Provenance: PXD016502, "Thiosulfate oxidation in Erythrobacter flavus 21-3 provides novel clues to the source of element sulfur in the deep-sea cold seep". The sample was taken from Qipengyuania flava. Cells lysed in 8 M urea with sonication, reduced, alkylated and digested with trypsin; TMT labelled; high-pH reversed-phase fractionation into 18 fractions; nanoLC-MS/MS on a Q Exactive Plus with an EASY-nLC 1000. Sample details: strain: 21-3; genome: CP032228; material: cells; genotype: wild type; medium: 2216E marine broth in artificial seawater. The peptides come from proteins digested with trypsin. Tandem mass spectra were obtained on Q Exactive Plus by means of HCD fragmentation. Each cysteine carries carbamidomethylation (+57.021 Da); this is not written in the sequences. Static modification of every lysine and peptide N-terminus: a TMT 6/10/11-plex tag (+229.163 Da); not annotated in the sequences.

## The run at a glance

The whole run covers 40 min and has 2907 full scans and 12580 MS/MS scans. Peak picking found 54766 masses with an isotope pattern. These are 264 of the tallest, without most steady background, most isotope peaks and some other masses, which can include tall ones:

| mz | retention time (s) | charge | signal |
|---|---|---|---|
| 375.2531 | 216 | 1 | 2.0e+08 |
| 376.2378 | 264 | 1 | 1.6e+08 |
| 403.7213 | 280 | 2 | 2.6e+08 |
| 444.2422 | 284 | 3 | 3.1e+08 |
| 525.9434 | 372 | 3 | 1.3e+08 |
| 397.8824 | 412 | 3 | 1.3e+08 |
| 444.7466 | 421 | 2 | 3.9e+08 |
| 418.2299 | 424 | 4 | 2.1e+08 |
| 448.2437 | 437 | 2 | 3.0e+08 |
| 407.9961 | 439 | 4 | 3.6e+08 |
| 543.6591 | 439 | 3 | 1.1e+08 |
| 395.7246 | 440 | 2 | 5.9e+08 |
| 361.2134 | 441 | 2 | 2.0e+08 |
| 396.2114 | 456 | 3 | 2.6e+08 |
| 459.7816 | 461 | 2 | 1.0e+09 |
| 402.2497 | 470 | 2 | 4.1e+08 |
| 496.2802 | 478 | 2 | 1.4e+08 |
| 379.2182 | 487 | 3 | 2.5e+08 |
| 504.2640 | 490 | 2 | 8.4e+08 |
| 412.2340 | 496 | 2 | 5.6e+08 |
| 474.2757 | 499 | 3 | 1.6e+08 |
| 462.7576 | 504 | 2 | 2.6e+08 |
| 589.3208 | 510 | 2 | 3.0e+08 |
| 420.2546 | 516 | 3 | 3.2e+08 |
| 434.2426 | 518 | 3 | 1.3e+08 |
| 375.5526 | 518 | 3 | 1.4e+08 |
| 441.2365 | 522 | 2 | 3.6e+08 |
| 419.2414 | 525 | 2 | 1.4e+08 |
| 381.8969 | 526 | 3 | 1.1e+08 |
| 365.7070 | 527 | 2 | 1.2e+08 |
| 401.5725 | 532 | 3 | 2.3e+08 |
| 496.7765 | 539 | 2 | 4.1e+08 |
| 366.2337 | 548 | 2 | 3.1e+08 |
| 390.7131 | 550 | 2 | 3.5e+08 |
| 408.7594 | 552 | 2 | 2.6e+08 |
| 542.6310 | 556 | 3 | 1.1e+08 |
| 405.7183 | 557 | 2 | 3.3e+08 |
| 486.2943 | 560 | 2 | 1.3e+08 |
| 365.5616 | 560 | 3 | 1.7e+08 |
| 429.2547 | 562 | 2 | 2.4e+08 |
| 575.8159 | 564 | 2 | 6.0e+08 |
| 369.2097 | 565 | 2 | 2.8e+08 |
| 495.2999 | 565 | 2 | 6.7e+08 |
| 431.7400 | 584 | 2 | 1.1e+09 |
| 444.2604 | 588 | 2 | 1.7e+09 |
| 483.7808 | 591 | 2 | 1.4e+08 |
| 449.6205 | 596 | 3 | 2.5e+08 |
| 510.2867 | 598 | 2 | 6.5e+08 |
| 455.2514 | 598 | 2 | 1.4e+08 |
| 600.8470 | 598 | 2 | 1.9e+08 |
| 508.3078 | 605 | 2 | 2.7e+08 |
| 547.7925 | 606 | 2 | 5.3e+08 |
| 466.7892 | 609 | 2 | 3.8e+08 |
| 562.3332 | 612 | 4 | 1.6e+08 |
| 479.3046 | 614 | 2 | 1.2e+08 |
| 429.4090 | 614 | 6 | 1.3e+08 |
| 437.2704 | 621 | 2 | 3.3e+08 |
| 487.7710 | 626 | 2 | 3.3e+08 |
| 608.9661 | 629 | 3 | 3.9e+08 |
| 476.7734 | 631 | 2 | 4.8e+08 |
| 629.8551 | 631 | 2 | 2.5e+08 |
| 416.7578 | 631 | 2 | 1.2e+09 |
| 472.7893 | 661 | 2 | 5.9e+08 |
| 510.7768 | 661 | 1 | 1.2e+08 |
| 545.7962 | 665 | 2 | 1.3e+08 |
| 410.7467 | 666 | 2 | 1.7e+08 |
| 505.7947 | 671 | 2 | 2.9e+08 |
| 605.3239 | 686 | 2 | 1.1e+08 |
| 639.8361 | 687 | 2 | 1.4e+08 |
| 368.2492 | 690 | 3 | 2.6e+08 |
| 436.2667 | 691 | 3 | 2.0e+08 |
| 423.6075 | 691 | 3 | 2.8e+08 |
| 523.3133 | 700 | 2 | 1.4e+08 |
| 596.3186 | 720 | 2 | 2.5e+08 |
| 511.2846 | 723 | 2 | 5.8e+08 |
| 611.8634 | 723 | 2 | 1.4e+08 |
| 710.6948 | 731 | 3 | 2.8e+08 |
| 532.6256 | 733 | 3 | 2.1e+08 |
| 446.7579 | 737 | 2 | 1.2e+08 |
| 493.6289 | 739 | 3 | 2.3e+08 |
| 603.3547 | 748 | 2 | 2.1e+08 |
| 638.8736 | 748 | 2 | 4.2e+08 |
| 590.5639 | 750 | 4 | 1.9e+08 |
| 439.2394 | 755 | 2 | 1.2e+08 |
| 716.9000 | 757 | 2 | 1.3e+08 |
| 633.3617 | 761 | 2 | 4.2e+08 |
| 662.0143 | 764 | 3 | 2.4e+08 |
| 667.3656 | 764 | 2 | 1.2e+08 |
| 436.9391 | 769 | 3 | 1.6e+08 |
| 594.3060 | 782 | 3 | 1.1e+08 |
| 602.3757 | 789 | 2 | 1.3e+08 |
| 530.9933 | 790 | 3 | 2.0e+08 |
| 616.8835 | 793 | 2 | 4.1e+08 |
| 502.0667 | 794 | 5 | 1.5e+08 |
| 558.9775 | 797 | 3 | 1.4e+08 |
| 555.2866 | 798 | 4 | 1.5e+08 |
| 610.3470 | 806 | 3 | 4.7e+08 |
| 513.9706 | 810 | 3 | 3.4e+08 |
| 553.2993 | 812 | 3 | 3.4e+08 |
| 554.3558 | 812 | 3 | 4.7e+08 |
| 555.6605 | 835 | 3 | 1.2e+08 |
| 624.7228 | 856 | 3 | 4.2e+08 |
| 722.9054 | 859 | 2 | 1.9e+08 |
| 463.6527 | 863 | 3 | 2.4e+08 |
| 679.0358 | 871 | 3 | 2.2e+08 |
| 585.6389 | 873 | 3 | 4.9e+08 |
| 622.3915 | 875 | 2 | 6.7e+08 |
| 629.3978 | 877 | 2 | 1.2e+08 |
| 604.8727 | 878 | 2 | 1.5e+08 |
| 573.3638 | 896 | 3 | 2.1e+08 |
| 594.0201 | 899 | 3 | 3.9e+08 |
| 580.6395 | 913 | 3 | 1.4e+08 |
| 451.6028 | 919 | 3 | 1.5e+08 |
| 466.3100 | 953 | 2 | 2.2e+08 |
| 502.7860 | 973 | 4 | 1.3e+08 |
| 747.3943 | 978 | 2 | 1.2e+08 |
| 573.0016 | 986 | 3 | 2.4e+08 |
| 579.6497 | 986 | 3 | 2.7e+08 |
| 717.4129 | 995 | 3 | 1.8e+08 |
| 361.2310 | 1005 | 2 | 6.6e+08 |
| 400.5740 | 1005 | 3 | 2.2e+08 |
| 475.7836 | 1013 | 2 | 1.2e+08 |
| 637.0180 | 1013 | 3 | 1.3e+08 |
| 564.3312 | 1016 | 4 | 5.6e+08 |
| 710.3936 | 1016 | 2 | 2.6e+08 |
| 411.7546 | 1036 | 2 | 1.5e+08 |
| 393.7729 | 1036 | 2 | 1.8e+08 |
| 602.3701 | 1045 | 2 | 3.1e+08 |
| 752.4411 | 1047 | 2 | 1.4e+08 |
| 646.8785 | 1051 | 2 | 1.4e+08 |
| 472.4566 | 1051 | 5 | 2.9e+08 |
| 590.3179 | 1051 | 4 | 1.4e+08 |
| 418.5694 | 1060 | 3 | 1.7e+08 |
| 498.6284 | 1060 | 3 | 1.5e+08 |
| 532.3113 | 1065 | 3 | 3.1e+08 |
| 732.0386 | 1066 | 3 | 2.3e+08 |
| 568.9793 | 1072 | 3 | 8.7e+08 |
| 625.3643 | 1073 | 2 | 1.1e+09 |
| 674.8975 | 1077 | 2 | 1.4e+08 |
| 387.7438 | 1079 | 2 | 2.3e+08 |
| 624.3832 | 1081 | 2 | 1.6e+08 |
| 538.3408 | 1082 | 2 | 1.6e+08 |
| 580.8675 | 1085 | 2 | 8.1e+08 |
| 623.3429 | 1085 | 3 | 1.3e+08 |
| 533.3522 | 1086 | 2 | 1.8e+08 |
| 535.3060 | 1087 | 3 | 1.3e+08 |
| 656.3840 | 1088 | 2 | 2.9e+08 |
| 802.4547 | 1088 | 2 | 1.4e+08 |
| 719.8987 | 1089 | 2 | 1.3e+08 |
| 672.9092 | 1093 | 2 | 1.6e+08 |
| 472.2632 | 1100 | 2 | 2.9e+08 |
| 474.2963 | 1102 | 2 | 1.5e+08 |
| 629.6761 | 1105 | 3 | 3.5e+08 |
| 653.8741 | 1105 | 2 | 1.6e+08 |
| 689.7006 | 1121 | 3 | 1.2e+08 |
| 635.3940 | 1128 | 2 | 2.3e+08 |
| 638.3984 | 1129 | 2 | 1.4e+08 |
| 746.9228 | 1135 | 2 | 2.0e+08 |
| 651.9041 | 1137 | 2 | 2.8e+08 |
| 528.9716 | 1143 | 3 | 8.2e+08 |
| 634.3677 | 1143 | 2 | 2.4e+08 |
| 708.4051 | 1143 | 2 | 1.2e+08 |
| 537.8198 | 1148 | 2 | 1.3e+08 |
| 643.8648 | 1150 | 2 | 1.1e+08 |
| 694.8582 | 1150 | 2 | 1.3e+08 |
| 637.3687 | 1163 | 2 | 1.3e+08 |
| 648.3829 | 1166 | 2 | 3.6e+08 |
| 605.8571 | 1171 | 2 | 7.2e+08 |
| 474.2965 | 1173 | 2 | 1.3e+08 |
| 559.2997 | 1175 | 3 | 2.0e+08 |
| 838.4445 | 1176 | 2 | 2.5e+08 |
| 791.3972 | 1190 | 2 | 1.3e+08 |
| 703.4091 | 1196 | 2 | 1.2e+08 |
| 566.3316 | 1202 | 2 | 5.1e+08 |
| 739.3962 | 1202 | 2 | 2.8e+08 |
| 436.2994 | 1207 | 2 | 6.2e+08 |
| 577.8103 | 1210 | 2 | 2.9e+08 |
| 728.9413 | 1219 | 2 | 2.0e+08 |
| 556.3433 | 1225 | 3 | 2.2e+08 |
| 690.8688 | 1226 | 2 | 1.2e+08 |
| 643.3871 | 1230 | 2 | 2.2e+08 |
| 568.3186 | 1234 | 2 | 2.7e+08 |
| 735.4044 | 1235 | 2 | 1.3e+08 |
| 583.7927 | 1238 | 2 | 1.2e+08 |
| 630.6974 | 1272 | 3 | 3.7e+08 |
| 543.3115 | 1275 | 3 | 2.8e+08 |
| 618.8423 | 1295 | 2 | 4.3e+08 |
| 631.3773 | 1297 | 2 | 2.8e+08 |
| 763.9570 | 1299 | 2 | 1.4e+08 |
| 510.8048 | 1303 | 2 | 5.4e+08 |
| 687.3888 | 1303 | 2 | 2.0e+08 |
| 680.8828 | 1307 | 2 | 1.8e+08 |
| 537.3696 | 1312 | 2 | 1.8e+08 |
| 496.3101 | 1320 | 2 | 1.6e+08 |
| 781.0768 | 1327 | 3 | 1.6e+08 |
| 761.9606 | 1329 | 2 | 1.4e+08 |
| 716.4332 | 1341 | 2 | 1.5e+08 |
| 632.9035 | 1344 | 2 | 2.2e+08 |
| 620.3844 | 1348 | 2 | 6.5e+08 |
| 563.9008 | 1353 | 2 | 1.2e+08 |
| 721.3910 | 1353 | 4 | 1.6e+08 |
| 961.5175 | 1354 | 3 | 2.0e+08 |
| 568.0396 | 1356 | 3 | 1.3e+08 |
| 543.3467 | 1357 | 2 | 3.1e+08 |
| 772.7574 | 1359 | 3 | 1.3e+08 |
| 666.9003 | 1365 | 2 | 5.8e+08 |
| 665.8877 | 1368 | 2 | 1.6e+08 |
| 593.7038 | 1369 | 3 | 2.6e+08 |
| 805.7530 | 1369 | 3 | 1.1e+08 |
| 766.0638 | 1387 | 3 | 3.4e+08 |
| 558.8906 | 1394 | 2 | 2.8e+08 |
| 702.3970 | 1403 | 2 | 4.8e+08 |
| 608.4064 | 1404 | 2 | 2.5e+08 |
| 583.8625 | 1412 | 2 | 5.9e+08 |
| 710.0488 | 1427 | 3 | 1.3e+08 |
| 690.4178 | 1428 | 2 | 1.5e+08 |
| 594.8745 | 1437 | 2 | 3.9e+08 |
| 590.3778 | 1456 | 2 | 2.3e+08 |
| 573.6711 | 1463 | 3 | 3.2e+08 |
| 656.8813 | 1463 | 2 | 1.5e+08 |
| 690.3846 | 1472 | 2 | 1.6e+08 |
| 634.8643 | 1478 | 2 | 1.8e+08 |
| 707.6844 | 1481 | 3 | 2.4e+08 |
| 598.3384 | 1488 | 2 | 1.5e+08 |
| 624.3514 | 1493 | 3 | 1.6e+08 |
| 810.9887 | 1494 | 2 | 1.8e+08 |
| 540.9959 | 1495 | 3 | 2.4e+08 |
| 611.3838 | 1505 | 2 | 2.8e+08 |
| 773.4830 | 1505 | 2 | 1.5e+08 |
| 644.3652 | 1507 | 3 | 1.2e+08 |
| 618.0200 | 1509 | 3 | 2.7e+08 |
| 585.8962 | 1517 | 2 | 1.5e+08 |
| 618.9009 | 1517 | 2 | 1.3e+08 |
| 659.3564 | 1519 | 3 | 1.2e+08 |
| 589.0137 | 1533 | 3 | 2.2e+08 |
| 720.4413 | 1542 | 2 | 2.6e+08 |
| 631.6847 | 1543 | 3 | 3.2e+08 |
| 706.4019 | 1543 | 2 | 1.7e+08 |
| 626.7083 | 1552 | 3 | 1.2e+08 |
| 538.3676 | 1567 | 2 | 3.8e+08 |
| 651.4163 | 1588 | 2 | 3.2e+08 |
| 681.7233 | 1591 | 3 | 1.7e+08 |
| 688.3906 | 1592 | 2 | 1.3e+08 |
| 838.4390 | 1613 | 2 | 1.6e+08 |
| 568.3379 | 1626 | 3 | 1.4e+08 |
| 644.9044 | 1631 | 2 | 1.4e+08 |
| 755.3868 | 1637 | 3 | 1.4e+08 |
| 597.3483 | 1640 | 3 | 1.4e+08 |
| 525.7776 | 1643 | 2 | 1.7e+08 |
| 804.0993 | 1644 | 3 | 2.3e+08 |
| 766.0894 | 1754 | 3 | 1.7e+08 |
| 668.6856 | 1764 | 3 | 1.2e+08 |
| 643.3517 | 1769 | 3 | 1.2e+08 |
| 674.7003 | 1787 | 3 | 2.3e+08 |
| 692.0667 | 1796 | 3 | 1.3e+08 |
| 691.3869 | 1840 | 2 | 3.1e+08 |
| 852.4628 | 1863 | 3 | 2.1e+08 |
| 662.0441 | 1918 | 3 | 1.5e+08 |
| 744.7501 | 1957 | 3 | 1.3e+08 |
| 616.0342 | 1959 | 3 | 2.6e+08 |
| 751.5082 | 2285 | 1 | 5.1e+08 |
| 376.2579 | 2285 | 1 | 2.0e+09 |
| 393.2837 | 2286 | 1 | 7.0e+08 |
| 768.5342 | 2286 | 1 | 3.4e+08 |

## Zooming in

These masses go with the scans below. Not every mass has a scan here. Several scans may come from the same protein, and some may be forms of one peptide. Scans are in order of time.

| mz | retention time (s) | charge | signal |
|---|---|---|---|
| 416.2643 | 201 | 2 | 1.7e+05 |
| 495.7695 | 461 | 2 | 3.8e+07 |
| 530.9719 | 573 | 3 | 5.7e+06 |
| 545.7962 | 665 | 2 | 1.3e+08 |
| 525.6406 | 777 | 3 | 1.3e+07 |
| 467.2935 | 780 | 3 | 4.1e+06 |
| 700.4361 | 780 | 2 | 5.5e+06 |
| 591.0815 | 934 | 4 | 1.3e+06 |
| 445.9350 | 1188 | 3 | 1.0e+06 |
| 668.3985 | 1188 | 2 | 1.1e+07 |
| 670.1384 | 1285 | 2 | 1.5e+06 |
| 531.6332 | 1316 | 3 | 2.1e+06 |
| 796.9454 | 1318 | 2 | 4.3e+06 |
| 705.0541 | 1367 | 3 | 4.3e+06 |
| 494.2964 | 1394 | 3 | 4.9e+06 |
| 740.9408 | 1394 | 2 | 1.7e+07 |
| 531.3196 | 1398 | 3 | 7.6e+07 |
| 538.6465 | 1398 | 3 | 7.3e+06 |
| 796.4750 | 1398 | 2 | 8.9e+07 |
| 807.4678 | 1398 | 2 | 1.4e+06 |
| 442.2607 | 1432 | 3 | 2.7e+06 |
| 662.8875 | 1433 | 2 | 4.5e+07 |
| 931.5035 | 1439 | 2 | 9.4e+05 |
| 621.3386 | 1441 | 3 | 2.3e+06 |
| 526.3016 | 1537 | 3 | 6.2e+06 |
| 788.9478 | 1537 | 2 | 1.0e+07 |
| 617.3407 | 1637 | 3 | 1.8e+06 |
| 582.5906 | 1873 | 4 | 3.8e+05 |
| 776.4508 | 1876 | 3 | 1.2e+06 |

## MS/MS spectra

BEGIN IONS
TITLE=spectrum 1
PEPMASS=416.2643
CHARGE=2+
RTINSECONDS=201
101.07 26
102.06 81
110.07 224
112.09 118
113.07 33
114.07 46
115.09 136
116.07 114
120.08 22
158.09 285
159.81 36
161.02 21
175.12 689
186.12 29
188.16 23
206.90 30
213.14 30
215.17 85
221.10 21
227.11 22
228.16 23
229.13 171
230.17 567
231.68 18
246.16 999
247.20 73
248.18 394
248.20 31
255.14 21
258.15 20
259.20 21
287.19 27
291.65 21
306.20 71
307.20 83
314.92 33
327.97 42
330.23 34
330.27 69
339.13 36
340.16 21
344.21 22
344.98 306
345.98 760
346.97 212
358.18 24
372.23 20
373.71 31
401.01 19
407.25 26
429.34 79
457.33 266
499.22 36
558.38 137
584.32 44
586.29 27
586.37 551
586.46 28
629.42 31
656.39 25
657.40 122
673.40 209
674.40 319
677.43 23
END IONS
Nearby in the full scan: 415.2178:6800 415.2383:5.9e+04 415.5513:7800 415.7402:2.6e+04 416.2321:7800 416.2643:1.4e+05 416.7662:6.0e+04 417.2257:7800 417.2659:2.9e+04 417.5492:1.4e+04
First choice: not identified

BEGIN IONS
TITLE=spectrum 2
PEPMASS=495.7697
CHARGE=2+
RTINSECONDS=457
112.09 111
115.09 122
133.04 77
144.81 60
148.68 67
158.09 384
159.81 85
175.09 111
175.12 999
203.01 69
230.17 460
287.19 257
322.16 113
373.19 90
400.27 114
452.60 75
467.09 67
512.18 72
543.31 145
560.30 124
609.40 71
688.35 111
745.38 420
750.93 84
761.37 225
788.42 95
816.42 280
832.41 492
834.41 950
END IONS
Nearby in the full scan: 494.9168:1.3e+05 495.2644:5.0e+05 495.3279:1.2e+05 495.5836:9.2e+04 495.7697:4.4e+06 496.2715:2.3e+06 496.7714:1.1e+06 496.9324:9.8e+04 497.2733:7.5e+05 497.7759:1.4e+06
First choice: GLCQGAR (confidence 90%)
Protein: Fe-S cluster assembly protein SufB (sufB, A0A222EQW0, Qipengyuania flava)
Annotation:
immonium R-NH3 112.09
immonium C(cam) 133.04
y(1)-NH3 158.09
y(1) 175.12
intact tag 230.17
b(1) 287.19
b(2) 400.27
b(3) 560.30
b(4) 688.35
b(5) 745.38
a(6) 788.42
b(6) 816.42

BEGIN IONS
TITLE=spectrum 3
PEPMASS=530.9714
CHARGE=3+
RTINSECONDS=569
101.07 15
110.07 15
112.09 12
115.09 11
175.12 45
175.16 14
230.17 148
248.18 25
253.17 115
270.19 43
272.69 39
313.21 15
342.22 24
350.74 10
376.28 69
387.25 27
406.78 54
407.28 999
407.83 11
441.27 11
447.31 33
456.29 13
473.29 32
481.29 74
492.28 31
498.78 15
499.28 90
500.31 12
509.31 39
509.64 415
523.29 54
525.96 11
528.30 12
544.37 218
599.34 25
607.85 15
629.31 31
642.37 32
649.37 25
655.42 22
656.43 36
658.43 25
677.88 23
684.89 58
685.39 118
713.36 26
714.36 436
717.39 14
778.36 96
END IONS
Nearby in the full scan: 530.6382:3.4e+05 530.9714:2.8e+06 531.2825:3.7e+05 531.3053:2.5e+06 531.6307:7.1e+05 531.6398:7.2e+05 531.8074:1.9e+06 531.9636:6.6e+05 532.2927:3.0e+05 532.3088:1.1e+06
First choice: M[+15.9949]QSADIRPAK (confidence 99%)
Protein: D-glycerate dehydrogenase (D0Y83_11485, A0A5P6NCS7, Qipengyuania flava)
Annotation:
immonium Q 101.07
immonium R-NH3 112.09
intact tag 230.17
internal-IR 270.19
y(3)++ 272.69
y(4)-NH3++ 342.22
y(4)++ 350.74
y(1) 376.28
y(5)++ 407.28
b(2)-CH4SO 441.27
y(2) 447.31
y(7)++ 500.31
precursor-CH4SO+++ 509.64
b(3)-CH4SO 528.30
y(3) 544.37
y(9)-NH3++ 599.34
y(9)++ 607.85
b(5)-CH4SO 714.36
b(5) 778.36

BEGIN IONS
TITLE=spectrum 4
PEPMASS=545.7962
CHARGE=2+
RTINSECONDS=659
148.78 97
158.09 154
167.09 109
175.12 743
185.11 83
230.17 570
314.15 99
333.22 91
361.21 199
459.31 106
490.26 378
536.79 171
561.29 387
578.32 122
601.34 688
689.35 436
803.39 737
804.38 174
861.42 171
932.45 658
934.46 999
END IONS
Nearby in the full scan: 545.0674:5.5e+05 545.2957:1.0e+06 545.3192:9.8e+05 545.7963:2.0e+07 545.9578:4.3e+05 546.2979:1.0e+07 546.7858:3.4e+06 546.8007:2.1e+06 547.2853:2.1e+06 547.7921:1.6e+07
First choice: MEAQNIR (confidence 99%)
Protein: Small ribosomal subunit protein uS10 (rpsJ, A0A222ETU2, Qipengyuania flava)
Annotation:
y(1)-NH3 158.09
y(1) 175.12
intact tag 230.17
internal-AQN 314.15
a(1) 333.22
b(1) 361.21
b(2) 490.26
precursor-H2O++ 536.79
b(3) 561.29
y(5) 601.34
b(4) 689.35
b(5) 803.39

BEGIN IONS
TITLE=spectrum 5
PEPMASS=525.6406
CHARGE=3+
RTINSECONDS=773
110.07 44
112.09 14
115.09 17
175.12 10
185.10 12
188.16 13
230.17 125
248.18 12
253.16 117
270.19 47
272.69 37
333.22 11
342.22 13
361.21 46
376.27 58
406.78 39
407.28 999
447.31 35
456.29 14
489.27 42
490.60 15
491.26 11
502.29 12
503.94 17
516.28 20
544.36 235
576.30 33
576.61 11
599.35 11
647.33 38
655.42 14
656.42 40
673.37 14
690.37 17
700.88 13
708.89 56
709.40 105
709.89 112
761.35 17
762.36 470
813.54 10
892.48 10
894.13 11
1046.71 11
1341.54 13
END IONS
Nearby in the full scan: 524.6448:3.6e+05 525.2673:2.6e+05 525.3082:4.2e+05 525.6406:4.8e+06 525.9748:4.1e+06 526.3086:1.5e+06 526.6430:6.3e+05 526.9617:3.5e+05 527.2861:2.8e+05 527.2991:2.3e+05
Compared with scan 3, this peptide measures about 15.99 Da lighter. Recurring here: that scan's y(1), y(2), y(3), y(3)++ and y(5)++. Moved by the same mass: scan 3's b(5) to 762.36.
First choice: MQSADIRPAK (confidence 99%)
Protein: D-glycerate dehydrogenase (D0Y83_11485, A0A5P6NCS7, Qipengyuania flava)
Annotation:
immonium R-NH3 112.09
intact tag 230.17
internal-IR 270.19
y(3)++ 272.69
a(1) 333.22
y(4)-NH3++ 342.22
b(1) 361.21
y(1) 376.27
y(5)++ 407.28
y(2) 447.31
b(2) 489.27
b(7)++ 516.28
y(3) 544.36
b(3) 576.30
b(4) 647.33
b(5) 762.36
y(5) 813.54

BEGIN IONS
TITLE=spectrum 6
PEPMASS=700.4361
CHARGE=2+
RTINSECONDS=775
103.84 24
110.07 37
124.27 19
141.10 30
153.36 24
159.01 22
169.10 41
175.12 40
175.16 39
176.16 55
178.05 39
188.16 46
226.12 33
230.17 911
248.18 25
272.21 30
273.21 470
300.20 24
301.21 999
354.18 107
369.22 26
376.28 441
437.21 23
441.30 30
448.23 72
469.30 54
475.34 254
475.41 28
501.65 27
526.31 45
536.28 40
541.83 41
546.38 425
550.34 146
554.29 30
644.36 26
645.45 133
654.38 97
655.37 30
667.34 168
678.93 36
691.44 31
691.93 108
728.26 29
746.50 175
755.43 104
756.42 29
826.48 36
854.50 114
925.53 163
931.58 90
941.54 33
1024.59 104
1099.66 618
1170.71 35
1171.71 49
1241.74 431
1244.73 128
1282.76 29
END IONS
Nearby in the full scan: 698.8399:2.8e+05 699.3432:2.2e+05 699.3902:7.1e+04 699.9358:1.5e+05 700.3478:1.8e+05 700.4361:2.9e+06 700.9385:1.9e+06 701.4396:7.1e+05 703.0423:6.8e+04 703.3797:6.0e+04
First choice: APAGQTVAVK (confidence 99%)
Protein: SRPBCC family protein (D0Y83_04915, A0A5P6N9P3, Qipengyuania flava)
Annotation:
internal-PA-CO 141.10
internal-PA 169.10
internal-PAG 226.12
intact tag 230.17
a(1) 273.21
b(1) 301.21
internal-PAGQ 354.18
y(1) 376.28
a(3) 441.30
b(3) 469.30
y(2) 475.34
b(4) 526.31
y(9)-NH3++ 541.83
y(3) 546.38
y(9)++ 550.34
y(4) 645.45
b(5) 654.38
precursor-H2O++ 691.44
precursor-NH3++ 691.93
y(5) 746.50
b(6) 755.43
b(7) 854.50
b(8) 925.53
y(7) 931.58
b(9) 1024.59
y(9) 1099.66

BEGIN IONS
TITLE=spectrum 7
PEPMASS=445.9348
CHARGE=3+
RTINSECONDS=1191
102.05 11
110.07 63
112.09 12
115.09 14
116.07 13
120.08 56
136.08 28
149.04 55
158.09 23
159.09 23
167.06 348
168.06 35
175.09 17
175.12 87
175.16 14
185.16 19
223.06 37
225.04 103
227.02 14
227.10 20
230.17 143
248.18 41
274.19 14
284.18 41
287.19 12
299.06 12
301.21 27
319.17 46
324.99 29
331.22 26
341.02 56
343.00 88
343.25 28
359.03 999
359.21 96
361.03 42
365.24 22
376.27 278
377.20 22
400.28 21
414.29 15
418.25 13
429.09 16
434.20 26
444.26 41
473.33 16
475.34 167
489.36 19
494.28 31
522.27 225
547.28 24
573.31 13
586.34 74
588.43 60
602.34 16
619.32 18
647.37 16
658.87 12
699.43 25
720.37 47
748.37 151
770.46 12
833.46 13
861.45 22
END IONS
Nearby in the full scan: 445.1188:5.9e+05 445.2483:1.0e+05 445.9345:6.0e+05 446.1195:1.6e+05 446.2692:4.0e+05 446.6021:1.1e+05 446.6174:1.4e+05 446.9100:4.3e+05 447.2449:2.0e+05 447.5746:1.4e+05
First choice: EYPELVK (confidence 99%)
Protein: Fe-S cluster assembly protein SufB (sufB, A0A222EQW0, Qipengyuania flava)
Annotation:
immonium E 102.05
immonium Y 136.08
intact tag 230.17
a(1) 331.22
b(1) 359.21
y(1) 376.27
y(2) 475.34
a(2) 494.28
b(2) 522.27
y(3) 588.43
b(3) 619.32
a(4) 720.37
b(4) 748.37
a(5) 833.46
b(5) 861.45

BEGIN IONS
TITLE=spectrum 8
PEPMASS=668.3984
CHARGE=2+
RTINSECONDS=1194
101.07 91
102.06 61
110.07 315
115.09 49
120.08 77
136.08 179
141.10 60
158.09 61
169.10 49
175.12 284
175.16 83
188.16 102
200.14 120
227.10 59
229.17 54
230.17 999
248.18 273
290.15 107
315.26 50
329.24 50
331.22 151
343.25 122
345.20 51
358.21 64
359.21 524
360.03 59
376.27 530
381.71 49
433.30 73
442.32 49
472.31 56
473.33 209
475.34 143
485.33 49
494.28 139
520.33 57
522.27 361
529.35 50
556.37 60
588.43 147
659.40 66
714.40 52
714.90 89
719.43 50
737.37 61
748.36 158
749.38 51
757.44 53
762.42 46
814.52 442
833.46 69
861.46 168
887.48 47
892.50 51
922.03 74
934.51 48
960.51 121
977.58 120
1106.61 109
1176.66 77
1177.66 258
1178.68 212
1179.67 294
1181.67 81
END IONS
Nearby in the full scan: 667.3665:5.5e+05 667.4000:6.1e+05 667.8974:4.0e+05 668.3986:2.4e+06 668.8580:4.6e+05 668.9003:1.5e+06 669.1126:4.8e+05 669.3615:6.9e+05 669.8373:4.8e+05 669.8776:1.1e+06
The same neutral mass as scan 7, at another charge and at about the same time. The peaks in common include that scan's b(1), b(2), b(4), b(5), y(1), y(2) and y(3).
First choice: EYPELVK (confidence 98%)
Protein: Fe-S cluster assembly protein SufB (sufB, A0A222EQW0, Qipengyuania flava)
Annotation:
immonium E 102.06
immonium Y 136.08
intact tag 230.17
a(1) 331.22
b(1) 359.21
y(1) 376.27
y(2) 475.34
a(2) 494.28
b(2) 522.27
y(3) 588.43
precursor-H2O++ 659.40
b(4) 748.36
y(5) 814.52
a(5) 833.46
b(5) 861.46
b(6) 960.51
y(6) 977.58

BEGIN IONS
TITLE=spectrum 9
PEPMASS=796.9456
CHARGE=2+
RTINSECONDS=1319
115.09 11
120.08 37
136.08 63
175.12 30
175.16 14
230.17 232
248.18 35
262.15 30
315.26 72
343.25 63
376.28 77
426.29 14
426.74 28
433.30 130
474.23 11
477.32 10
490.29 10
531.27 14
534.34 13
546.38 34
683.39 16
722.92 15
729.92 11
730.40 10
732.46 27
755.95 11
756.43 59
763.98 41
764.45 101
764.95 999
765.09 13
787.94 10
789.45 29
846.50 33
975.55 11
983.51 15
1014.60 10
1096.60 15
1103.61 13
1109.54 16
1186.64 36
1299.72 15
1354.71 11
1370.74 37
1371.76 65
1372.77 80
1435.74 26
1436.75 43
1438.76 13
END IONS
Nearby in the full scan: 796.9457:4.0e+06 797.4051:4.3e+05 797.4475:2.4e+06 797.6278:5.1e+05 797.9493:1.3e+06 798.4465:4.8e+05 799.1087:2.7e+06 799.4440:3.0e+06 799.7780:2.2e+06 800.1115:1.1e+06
First choice: LM[+15.9949]QENWIGK (confidence 99%)
Protein: Leucine--tRNA ligase (leuS, A0A3T1CFA5, Qipengyuania flava)
Annotation:
intact tag 230.17
a(1) 315.26
b(1) 343.25
y(1) 376.28
b(2)-CH4SO 426.29
y(2) 433.30
b(2) 490.29
y(3) 546.38
b(4)-CH4SO 683.39
y(4) 732.46
precursor-CH4SO++ 764.95
precursor-H2O++ 787.94
y(5) 846.50
y(6) 975.55
b(6)-CH4SO 983.51
b(7)-CH4SO 1096.60
y(7) 1103.61
y(8)-CH4SO 1186.64

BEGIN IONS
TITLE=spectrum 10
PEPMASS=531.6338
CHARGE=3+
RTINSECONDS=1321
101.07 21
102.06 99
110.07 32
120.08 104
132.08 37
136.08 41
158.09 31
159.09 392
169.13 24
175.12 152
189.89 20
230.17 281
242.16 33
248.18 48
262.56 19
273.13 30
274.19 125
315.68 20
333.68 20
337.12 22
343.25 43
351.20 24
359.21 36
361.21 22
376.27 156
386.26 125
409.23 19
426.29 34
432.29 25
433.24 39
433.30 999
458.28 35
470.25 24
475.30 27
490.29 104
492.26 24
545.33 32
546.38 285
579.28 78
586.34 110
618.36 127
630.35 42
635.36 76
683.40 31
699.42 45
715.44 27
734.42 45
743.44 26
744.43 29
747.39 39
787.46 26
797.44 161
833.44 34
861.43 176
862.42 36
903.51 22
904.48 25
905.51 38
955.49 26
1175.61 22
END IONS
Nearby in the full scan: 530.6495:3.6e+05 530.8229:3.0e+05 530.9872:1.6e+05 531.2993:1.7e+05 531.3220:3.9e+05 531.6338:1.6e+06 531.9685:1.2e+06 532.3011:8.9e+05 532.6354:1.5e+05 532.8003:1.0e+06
The same neutral mass as scan 9, at another charge and at about the same time. Recurring here: scan 9's b(1), b(2), y(1), y(2) and y(3).
First choice: LM[+15.9949]QENWIGK (confidence 99%)
Protein: Leucine--tRNA ligase (leuS, A0A3T1CFA5, Qipengyuania flava)
Annotation:
immonium Q 101.07
immonium E 102.06
immonium W 159.09
intact tag 230.17
b(1) 343.25
y(1) 376.27
b(2)-CH4SO 426.29
y(2) 433.30
b(2) 490.29
y(3) 546.38
y(4)-NH3 715.44
b(4) 747.39
b(5)-CH4SO 797.44
a(5) 833.44
b(5) 861.43

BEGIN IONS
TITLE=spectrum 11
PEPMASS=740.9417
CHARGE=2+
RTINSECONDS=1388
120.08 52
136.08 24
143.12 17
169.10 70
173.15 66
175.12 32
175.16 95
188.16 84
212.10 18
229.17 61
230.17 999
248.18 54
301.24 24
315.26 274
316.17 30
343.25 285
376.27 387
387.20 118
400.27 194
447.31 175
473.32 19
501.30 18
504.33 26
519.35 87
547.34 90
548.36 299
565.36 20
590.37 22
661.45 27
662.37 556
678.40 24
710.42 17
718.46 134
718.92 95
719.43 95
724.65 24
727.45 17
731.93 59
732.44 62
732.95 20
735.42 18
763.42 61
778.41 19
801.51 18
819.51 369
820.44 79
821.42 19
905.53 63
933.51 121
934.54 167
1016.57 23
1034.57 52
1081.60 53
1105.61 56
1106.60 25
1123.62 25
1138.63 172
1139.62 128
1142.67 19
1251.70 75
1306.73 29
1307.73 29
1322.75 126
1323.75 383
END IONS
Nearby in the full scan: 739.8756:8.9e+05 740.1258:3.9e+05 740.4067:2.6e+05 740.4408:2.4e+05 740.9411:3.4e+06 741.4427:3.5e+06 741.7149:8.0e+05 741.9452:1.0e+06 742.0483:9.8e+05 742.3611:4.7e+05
First choice: LGFDTGITAK (confidence 99%)
Protein: Leucine--tRNA ligase (leuS, A0A3T1CFA5, Qipengyuania flava)
Annotation:
immonium F 120.08
intact tag 230.17
a(1) 315.26
b(1) 343.25
y(1) 376.27
b(2) 400.27
y(2) 447.31
a(3) 519.35
b(3) 547.34
y(3) 548.36
y(4) 661.45
b(4) 662.37
y(5) 718.46
precursor-H2O++ 731.93
precursor-H2O++ iso1 732.44
a(5) 735.42
b(5) 763.42
y(6)-H2O 801.51
y(6) 819.51
b(6) 820.44
a(7) 905.53
b(7) 933.51
y(7) 934.54
b(8)-H2O 1016.57
b(8) 1034.57
y(8) 1081.60
b(9) 1105.61
y(9) 1138.63

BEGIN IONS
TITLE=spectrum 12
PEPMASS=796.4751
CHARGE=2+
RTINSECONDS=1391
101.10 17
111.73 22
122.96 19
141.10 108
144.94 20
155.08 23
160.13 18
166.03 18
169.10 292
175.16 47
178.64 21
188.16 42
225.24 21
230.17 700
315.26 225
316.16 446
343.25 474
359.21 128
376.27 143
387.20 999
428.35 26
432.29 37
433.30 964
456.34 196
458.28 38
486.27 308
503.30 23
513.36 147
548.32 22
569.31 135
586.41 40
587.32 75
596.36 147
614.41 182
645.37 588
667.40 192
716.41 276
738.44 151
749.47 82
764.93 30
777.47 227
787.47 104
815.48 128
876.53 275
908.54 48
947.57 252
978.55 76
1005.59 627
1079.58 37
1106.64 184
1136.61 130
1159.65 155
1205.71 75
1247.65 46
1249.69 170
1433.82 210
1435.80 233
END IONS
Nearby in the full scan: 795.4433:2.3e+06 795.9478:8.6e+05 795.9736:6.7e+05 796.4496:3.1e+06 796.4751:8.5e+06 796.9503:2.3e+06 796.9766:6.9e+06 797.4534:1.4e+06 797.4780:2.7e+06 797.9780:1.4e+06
First choice: LLGTYVAPDGK (confidence 99%)
Protein: OmpW family protein (D0Y83_09100, A0A5P6NBQ8, Qipengyuania flava)
Annotation:
internal-AP-CO 141.10
internal-AP 169.10
intact tag 230.17
a(1) 315.26
b(1) 343.25
y(1) 376.27
a(2) 428.35
y(2) 433.30
b(2) 456.34
b(3) 513.36
y(3) 548.32
a(4) 586.41
b(4) 614.41
y(4) 645.37
y(5) 716.41
a(5) 749.47
b(5) 777.47
precursor-H2O++ 787.47
y(6) 815.48
b(6) 876.53
b(7) 947.57
y(7) 978.55
y(8) 1079.58
y(9) 1136.61
b(9) 1159.65
y(10) 1249.69

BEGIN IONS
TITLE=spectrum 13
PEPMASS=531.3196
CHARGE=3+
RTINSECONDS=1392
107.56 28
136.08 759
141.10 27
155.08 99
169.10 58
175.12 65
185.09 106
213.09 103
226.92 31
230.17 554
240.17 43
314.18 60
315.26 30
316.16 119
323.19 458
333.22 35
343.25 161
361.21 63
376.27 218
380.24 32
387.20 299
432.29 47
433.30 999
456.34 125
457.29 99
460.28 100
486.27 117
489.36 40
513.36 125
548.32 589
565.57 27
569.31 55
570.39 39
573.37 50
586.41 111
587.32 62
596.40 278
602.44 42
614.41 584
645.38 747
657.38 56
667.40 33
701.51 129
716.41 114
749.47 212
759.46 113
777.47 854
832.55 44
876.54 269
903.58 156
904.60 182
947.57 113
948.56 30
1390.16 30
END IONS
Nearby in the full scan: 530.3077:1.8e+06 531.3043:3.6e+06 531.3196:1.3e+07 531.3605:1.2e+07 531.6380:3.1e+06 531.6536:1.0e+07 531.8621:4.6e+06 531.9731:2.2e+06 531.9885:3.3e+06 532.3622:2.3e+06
The same neutral mass as scan 12, at another charge and at about the same time. The peaks in common include scan 12's b(5), b(6), b(7), y(1), y(2), y(3), y(4) and y(5).
First choice: LLGTYVAPDGK (confidence 99%)
Protein: OmpW family protein (D0Y83_09100, A0A5P6NBQ8, Qipengyuania flava)
Annotation:
immonium Y 136.08
internal-AP-CO 141.10
internal-AP 169.10
internal-PD-CO 185.09
internal-PD 213.09
intact tag 230.17
y(4)-H2O++ 314.18
a(1) 315.26
y(4)++ 323.19
b(1) 343.25
y(1) 376.27
y(2) 433.30
b(2) 456.34
b(3) 513.36
y(3) 548.32
a(4) 586.41
b(4)-H2O 596.40
b(4) 614.41
y(4) 645.38
y(5) 716.41
a(5) 749.47
b(5)-H2O 759.46
b(5) 777.47
b(6) 876.54
b(7) 947.57

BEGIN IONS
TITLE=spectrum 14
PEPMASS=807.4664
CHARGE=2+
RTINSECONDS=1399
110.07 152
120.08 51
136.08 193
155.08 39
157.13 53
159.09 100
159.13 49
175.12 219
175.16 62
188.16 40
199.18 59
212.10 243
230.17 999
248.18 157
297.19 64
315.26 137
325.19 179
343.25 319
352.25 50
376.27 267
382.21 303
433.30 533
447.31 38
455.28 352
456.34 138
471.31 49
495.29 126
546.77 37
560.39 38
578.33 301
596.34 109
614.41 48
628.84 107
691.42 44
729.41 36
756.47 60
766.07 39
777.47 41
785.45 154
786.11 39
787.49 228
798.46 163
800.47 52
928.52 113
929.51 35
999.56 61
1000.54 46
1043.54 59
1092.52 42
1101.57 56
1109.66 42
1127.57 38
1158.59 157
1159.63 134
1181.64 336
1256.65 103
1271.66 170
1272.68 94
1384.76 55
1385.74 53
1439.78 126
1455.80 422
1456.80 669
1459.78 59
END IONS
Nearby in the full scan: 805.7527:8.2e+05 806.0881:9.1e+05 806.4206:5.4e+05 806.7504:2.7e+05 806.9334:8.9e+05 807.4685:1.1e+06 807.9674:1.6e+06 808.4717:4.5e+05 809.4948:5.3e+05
Relative to scan 13, this peptide measures about 21.98 Da heavier. Recurring here: that scan's b(1), b(2), b(4), b(5), y(1) and y(2).
First choice: LLGTYVAPDGK with a sodium ion in place of a proton (+21.982 Da); the site is not settled (confidence 90%)
Protein: OmpW family protein (D0Y83_09100, A0A5P6NBQ8, Qipengyuania flava)
Annotation:
immonium Y 136.08
intact tag 230.17
a(1) 315.26
b(1) 343.25
y(1) 376.27
y(2) 433.30
b(2) 456.34
b(4) 614.41
b(5) 777.47
precursor-H2O++ 798.46
y(7) 1000.54
y(8) 1101.57
y(9) 1158.59
b(9) 1181.64
y(10) 1271.66

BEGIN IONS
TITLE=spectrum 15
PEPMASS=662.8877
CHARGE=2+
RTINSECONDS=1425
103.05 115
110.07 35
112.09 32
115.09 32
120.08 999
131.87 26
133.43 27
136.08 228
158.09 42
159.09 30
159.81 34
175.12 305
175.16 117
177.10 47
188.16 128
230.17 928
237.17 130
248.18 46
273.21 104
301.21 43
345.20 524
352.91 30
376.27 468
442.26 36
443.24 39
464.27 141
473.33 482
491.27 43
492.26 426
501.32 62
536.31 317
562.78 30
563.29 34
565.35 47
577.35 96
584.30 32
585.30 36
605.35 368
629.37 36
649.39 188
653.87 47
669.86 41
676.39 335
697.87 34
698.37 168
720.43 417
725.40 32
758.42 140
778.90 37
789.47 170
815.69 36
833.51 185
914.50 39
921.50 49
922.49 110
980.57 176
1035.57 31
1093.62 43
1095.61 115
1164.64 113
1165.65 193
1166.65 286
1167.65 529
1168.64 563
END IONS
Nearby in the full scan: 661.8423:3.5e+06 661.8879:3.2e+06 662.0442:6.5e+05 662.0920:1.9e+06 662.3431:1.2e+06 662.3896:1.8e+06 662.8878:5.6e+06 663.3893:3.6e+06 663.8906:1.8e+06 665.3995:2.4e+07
First choice: DFIALCK (confidence 99%)
Protein: Leucine--tRNA ligase (leuS, A0A3T1CFA5, Qipengyuania flava)
Annotation:
immonium F 120.08
intact tag 230.17
b(1) 345.20
y(1) 376.27
a(2) 464.27
b(2) 492.26
y(2) 536.31
a(3) 577.35
b(3) 605.35
y(3) 649.39
b(4) 676.39
y(4) 720.43
b(5) 789.47
y(5) 833.51
y(6) 980.57

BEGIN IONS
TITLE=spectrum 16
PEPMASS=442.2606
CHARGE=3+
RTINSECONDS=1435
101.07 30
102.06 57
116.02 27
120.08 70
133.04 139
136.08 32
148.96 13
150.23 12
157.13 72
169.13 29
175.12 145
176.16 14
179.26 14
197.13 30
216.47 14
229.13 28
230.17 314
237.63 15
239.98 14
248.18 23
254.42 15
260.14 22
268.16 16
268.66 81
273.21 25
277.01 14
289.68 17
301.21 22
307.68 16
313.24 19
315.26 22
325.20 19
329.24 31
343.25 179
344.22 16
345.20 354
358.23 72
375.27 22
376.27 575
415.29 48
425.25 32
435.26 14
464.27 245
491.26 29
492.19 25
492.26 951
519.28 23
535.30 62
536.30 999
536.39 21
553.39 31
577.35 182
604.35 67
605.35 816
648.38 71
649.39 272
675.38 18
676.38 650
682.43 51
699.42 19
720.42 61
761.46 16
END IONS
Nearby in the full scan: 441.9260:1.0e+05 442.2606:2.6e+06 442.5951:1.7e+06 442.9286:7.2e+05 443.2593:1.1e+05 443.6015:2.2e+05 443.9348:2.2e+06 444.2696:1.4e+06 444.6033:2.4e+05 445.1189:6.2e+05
The same neutral mass as scan 15, in a different charge state and at about the same time. The peaks in common include that scan's b(1), b(2), b(3), b(4), y(1), y(2), y(3) and y(4).
First choice: DFIALCK (confidence 99%)
Protein: Leucine--tRNA ligase (leuS, A0A3T1CFA5, Qipengyuania flava)
Annotation:
immonium F 120.08
immonium C(cam) 133.04
intact tag 230.17
y(2)-NH3++ 260.14
y(2)++ 268.66
y(3)++ 325.20
b(1) 345.20
y(1) 376.27
a(2) 464.27
b(2) 492.26
y(2)-NH3 519.28
y(2) 536.30
a(3) 577.35
b(3) 605.35
y(3) 649.39
b(4) 676.38
y(4) 720.42

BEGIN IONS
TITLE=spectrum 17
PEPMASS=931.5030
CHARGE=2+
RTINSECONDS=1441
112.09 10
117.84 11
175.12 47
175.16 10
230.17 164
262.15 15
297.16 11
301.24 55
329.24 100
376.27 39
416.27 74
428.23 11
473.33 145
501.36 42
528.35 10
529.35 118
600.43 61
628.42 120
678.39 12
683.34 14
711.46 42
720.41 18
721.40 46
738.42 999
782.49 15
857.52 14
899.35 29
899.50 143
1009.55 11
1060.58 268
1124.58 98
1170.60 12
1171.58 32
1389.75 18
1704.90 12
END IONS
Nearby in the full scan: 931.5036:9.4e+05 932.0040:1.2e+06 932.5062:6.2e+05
First choice: VSLVM[+15.9949]AYDPPAGALGR (confidence 99%)
Protein: SRPBCC family protein (D0Y83_04915, A0A5P6N9P3, Qipengyuania flava)
Annotation:
immonium R-NH3 112.09
y(1) 175.12
intact tag 230.17
internal-PAGA 297.16
a(1) 301.24
b(1) 329.24
b(2) 416.27
a(3) 501.36
b(3) 529.35
a(4) 600.43
b(4) 628.42
b(5)-CH4SO 711.46
y(8)-NH3 721.40
y(8) 738.42
b(6)-CH4SO 782.49
precursor-CH4SO++ 899.50
b(7) 1009.55
b(8)-CH4SO 1060.58
b(8) 1124.58

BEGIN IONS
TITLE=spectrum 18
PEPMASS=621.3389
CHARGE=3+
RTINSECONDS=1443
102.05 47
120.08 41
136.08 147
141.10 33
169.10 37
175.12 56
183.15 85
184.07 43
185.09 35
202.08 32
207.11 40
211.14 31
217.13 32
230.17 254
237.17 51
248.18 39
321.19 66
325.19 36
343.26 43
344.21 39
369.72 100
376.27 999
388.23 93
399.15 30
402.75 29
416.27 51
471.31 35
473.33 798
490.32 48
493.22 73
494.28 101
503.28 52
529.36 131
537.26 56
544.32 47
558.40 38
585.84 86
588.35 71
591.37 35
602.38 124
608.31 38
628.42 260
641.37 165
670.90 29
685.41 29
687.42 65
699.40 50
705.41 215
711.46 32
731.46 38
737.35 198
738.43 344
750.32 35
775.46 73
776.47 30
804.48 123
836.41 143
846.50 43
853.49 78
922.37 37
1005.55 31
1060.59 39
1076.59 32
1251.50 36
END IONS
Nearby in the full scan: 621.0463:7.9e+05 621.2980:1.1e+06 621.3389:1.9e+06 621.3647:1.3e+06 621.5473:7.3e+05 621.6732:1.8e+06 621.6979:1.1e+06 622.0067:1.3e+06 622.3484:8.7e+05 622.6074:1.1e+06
The same neutral mass as scan 17, at another charge and at about the same time. Recurring here: that scan's b(2), b(3), b(4), y(1) and y(8).
First choice: VSLVM[+15.9949]AYDPPAGALGR (confidence 99%)
Protein: SRPBCC family protein (D0Y83_04915, A0A5P6N9P3, Qipengyuania flava)
Annotation:
immonium Y 136.08
y(1) 175.12
intact tag 230.17
y(7)++ 321.19
y(8)++ 369.72
b(2) 416.27
b(3) 529.36
y(6) 544.32
b(4) 628.42
y(7) 641.37
b(5)-CH4SO 711.46
y(8) 738.43
b(5) 775.46
b(6) 846.50
b(8)-CH4SO 1060.59
Looks chimeric with: IFTNVNSAVVDPK (3+, m/z 621.36): y(1) 376.27, y(2) 473.33, b(2) 490.32, y(3) 588.35, b(3) 591.37, y(4) 687.42, b(4) 705.41, b(5) 804.48, b(7) 1005.55, b(8) 1076.59

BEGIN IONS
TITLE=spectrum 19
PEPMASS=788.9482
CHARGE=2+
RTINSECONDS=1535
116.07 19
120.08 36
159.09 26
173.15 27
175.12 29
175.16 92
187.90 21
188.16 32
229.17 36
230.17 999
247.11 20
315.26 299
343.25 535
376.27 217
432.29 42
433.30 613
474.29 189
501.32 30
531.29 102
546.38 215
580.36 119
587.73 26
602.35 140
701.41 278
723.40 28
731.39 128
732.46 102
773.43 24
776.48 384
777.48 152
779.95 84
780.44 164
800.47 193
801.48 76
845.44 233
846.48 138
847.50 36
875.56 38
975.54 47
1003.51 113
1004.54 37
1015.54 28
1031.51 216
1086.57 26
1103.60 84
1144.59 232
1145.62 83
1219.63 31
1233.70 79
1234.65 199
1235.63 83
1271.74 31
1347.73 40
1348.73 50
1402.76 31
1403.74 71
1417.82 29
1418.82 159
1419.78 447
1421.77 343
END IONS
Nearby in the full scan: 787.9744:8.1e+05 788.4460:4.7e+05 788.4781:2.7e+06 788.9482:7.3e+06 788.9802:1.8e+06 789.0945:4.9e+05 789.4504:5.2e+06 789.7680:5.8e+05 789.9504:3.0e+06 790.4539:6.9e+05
Compared with scan 9, this peptide measures about 15.99 Da lighter. Shared peaks include that scan's b(1), y(1), y(2), y(3), y(4), y(6) and y(7). Moved by the same mass: scan 9's b(2) to 474.29.
First choice: LMQENWIGK (confidence 99%)
Protein: Leucine--tRNA ligase (leuS, A0A3T1CFA5, Qipengyuania flava)
Annotation:
immonium W 159.09
intact tag 230.17
a(1) 315.26
b(1) 343.25
y(1) 376.27
y(2) 433.30
b(2) 474.29
y(3) 546.38
b(3) 602.35
b(4) 731.39
y(4) 732.46
precursor-H2O++ 779.95
precursor-NH3++ 780.44
b(5) 845.44
y(6) 975.54
a(6) 1003.51
b(6) 1031.51
y(7)-NH3 1086.57
y(7) 1103.60
b(7) 1144.59
y(8) 1234.65
Looks chimeric with: LTGAEVPVFGK (2+, m/z 788.48): b(3) 501.32, y(3) 580.36, b(5) 701.41, y(5) 776.48, b(6) 800.47, y(6) 875.56, y(10) 1233.70

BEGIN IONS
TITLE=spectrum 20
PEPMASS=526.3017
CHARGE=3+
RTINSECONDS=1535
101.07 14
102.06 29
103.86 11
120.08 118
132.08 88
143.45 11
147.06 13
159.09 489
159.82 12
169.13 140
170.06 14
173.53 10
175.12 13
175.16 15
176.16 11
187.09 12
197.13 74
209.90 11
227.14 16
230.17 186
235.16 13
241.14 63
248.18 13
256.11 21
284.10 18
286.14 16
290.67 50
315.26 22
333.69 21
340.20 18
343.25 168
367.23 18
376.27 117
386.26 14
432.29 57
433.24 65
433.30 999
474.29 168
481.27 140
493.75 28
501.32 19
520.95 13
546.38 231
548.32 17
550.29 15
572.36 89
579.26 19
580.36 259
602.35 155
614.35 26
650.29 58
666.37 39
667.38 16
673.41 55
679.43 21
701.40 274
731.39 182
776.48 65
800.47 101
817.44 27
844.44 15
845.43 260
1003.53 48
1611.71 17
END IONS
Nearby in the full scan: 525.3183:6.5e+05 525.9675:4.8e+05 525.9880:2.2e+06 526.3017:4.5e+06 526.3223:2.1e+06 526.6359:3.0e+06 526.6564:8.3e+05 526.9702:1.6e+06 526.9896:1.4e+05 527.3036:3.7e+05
Same neutral mass as scan 19, in a different charge state and at about the same time. The peaks in common include scan 19's b(1), b(2), b(3), b(4), b(5), y(1), y(2) and y(3).
First choice: LMQENWIGK (confidence 99%)
Protein: Leucine--tRNA ligase (leuS, A0A3T1CFA5, Qipengyuania flava)
Annotation:
immonium Q 101.07
immonium E 102.06
immonium W 159.09
intact tag 230.17
a(1) 315.26
b(1) 343.25
y(1) 376.27
y(2) 433.30
b(2) 474.29
y(3) 546.38
b(3) 602.35
b(4) 731.39
a(5) 817.44
b(5) 845.43
Looks chimeric with: LTGAEVPVFGK (3+, m/z 525.99): b(3) 501.32, b(4) 572.36, y(3) 580.36, y(4) 679.43, b(5) 701.40, y(5) 776.48, b(6) 800.47

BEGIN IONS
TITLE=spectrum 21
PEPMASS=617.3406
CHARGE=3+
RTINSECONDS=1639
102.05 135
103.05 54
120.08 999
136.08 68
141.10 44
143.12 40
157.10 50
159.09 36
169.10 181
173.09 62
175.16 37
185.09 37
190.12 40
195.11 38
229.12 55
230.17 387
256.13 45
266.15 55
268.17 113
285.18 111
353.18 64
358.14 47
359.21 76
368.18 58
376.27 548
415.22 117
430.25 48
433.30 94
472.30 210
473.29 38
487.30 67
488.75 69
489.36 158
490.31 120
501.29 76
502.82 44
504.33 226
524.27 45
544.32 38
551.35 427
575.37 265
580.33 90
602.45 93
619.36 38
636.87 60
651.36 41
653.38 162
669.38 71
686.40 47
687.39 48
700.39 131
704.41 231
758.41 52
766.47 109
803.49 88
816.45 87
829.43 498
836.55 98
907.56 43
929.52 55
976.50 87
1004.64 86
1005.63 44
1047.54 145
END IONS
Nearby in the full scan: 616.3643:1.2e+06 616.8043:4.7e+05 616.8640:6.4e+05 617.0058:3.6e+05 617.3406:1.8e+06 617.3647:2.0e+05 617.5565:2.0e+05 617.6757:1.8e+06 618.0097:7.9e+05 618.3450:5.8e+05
First choice: ELPMEFAVEAQK (confidence 99%)
Protein: Fe-S cluster assembly protein SufB (sufB, A0A222EQW0, Qipengyuania flava)
Annotation:
immonium E 102.05
immonium F 120.08
internal-VE 229.12
intact tag 230.17
internal-PME 358.14
b(1) 359.21
y(1) 376.27
b(2) 472.30
y(2) 504.33
y(3) 575.37
y(4)-H2O 686.40
y(4)-NH3 687.39
b(4) 700.39
y(4) 704.41
y(5) 803.49
b(5) 829.43
b(6) 976.50
b(7) 1047.54

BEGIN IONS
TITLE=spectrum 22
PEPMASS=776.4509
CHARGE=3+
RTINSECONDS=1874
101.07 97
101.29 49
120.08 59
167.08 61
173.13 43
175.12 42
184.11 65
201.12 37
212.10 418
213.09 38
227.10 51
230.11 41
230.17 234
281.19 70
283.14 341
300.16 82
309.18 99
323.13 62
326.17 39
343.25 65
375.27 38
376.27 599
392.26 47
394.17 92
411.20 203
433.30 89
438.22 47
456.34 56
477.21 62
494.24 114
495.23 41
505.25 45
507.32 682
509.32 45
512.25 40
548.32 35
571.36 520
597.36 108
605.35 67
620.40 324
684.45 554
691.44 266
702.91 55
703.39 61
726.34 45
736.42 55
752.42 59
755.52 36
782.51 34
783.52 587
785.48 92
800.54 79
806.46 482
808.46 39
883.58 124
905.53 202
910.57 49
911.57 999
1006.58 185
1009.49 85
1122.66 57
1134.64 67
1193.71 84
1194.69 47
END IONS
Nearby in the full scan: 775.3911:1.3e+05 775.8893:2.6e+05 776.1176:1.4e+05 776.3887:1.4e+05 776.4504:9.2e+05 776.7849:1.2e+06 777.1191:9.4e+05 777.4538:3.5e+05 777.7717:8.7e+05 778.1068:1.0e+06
First choice: LLDIVQPNAQTVDALMK (confidence 99%)
Protein: Small ribosomal subunit protein uS10 (rpsJ, A0A222ETU2, Qipengyuania flava)
Annotation:
immonium Q 101.07
internal-TV-CO 173.13
internal-PN-CO 184.11
internal-TV 201.12
internal-PN 212.10
internal-QT 230.11
intact tag 230.17
internal-PNA 283.14
b(1) 343.25
y(1) 376.27
internal-QPNA 411.20
b(2) 456.34
y(2) 507.32
internal-PNAQT 512.25
b(3) 571.36
y(3) 620.40
b(4) 684.45
y(4) 691.44
a(5) 755.52
b(5) 783.52
y(5) 806.46
a(6) 883.58
y(6) 905.53
b(6) 911.57
y(7) 1006.58
y(8) 1134.64
b(9) 1193.71

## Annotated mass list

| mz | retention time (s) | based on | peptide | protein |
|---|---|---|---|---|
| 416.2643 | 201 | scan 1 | unassigned | - |
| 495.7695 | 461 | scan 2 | GLCQGAR | sufB |
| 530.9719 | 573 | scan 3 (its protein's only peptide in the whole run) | M[+15.9949]QSADIRPAK | D-glycerate dehydrogenase (A0A5P6NCS7) (rests on one peptide) |
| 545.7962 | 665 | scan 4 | MEAQNIR | rpsJ |
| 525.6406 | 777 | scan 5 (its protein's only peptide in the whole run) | MQSADIRPAK | D-glycerate dehydrogenase (A0A5P6NCS7) (rests on one peptide) |
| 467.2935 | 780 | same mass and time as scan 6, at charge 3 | APAGQTVAVK | SRPBCC family protein (A0A5P6N9P3) |
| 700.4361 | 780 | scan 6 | APAGQTVAVK | SRPBCC family protein (A0A5P6N9P3) |
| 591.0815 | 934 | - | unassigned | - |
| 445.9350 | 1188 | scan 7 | EYPELVK | sufB |
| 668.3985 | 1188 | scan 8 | EYPELVK | sufB |
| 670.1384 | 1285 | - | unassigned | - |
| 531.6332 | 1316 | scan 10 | LM[+15.9949]QENWIGK | leuS |
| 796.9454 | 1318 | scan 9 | LM[+15.9949]QENWIGK | leuS |
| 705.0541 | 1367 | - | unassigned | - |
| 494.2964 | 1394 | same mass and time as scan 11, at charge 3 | LGFDTGITAK | leuS |
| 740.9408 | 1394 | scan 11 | LGFDTGITAK | leuS |
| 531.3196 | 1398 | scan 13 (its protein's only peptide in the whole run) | LLGTYVAPDGK | OmpW family protein (A0A5P6NBQ8) (rests on one peptide) |
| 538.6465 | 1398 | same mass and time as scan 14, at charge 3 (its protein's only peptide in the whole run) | LLGTYVAPDGK and a sodium ion in place of a proton (+21.982 Da), position not fixed by the fragments | OmpW family protein (A0A5P6NBQ8) (rests on one peptide) |
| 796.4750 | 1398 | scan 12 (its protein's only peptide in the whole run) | LLGTYVAPDGK | OmpW family protein (A0A5P6NBQ8) (rests on one peptide) |
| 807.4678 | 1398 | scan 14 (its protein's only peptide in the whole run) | LLGTYVAPDGK + a sodium ion in place of a proton (+21.982 Da) (site open) | OmpW family protein (A0A5P6NBQ8) (rests on one peptide) |
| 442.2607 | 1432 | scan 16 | DFIALCK | leuS |
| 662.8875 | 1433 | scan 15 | DFIALCK | leuS |
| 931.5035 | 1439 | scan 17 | VSLVM[+15.9949]AYDPPAGALGR | SRPBCC family protein (A0A5P6N9P3) |
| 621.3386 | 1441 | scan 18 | VSLVM[+15.9949]AYDPPAGALGR | SRPBCC family protein (A0A5P6N9P3) |
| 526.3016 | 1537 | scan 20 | LMQENWIGK | leuS |
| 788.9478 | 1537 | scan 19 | LMQENWIGK | leuS |
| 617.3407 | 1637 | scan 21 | ELPMEFAVEAQK | sufB |
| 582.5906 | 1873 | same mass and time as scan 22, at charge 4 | LLDIVQPNAQTVDALMK | rpsJ |
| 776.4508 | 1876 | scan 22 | LLDIVQPNAQTVDALMK | rpsJ |

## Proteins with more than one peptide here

- Scans 2, 7, 8 and 21: 3 peptides of Fe-S cluster assembly protein SufB (sufB, A0A222EQW0, Qipengyuania flava). These scans cover residues 172-178, 303-309 and 471-482 of its 493 residues.
- Scans 4 and 22: 2 peptides of Small ribosomal subunit protein uS10 (rpsJ, A0A222ETU2, Qipengyuania flava). These scans cover residues 1-7 and 73-89 of its 103 residues.
- Scans 6, 17 and 18: 2 peptides of SRPBCC family protein (D0Y83_04915, A0A5P6N9P3, Qipengyuania flava). These scans cover residues 101-110 and 151-166 of its 214 residues.
- Scans 9, 10, 11, 15, 16, 19 and 20: 3 peptides of Leucine--tRNA ligase (leuS, A0A3T1CFA5, Qipengyuania flava). These scans cover residues 220-228, 279-285 and 300-309 of its 838 residues.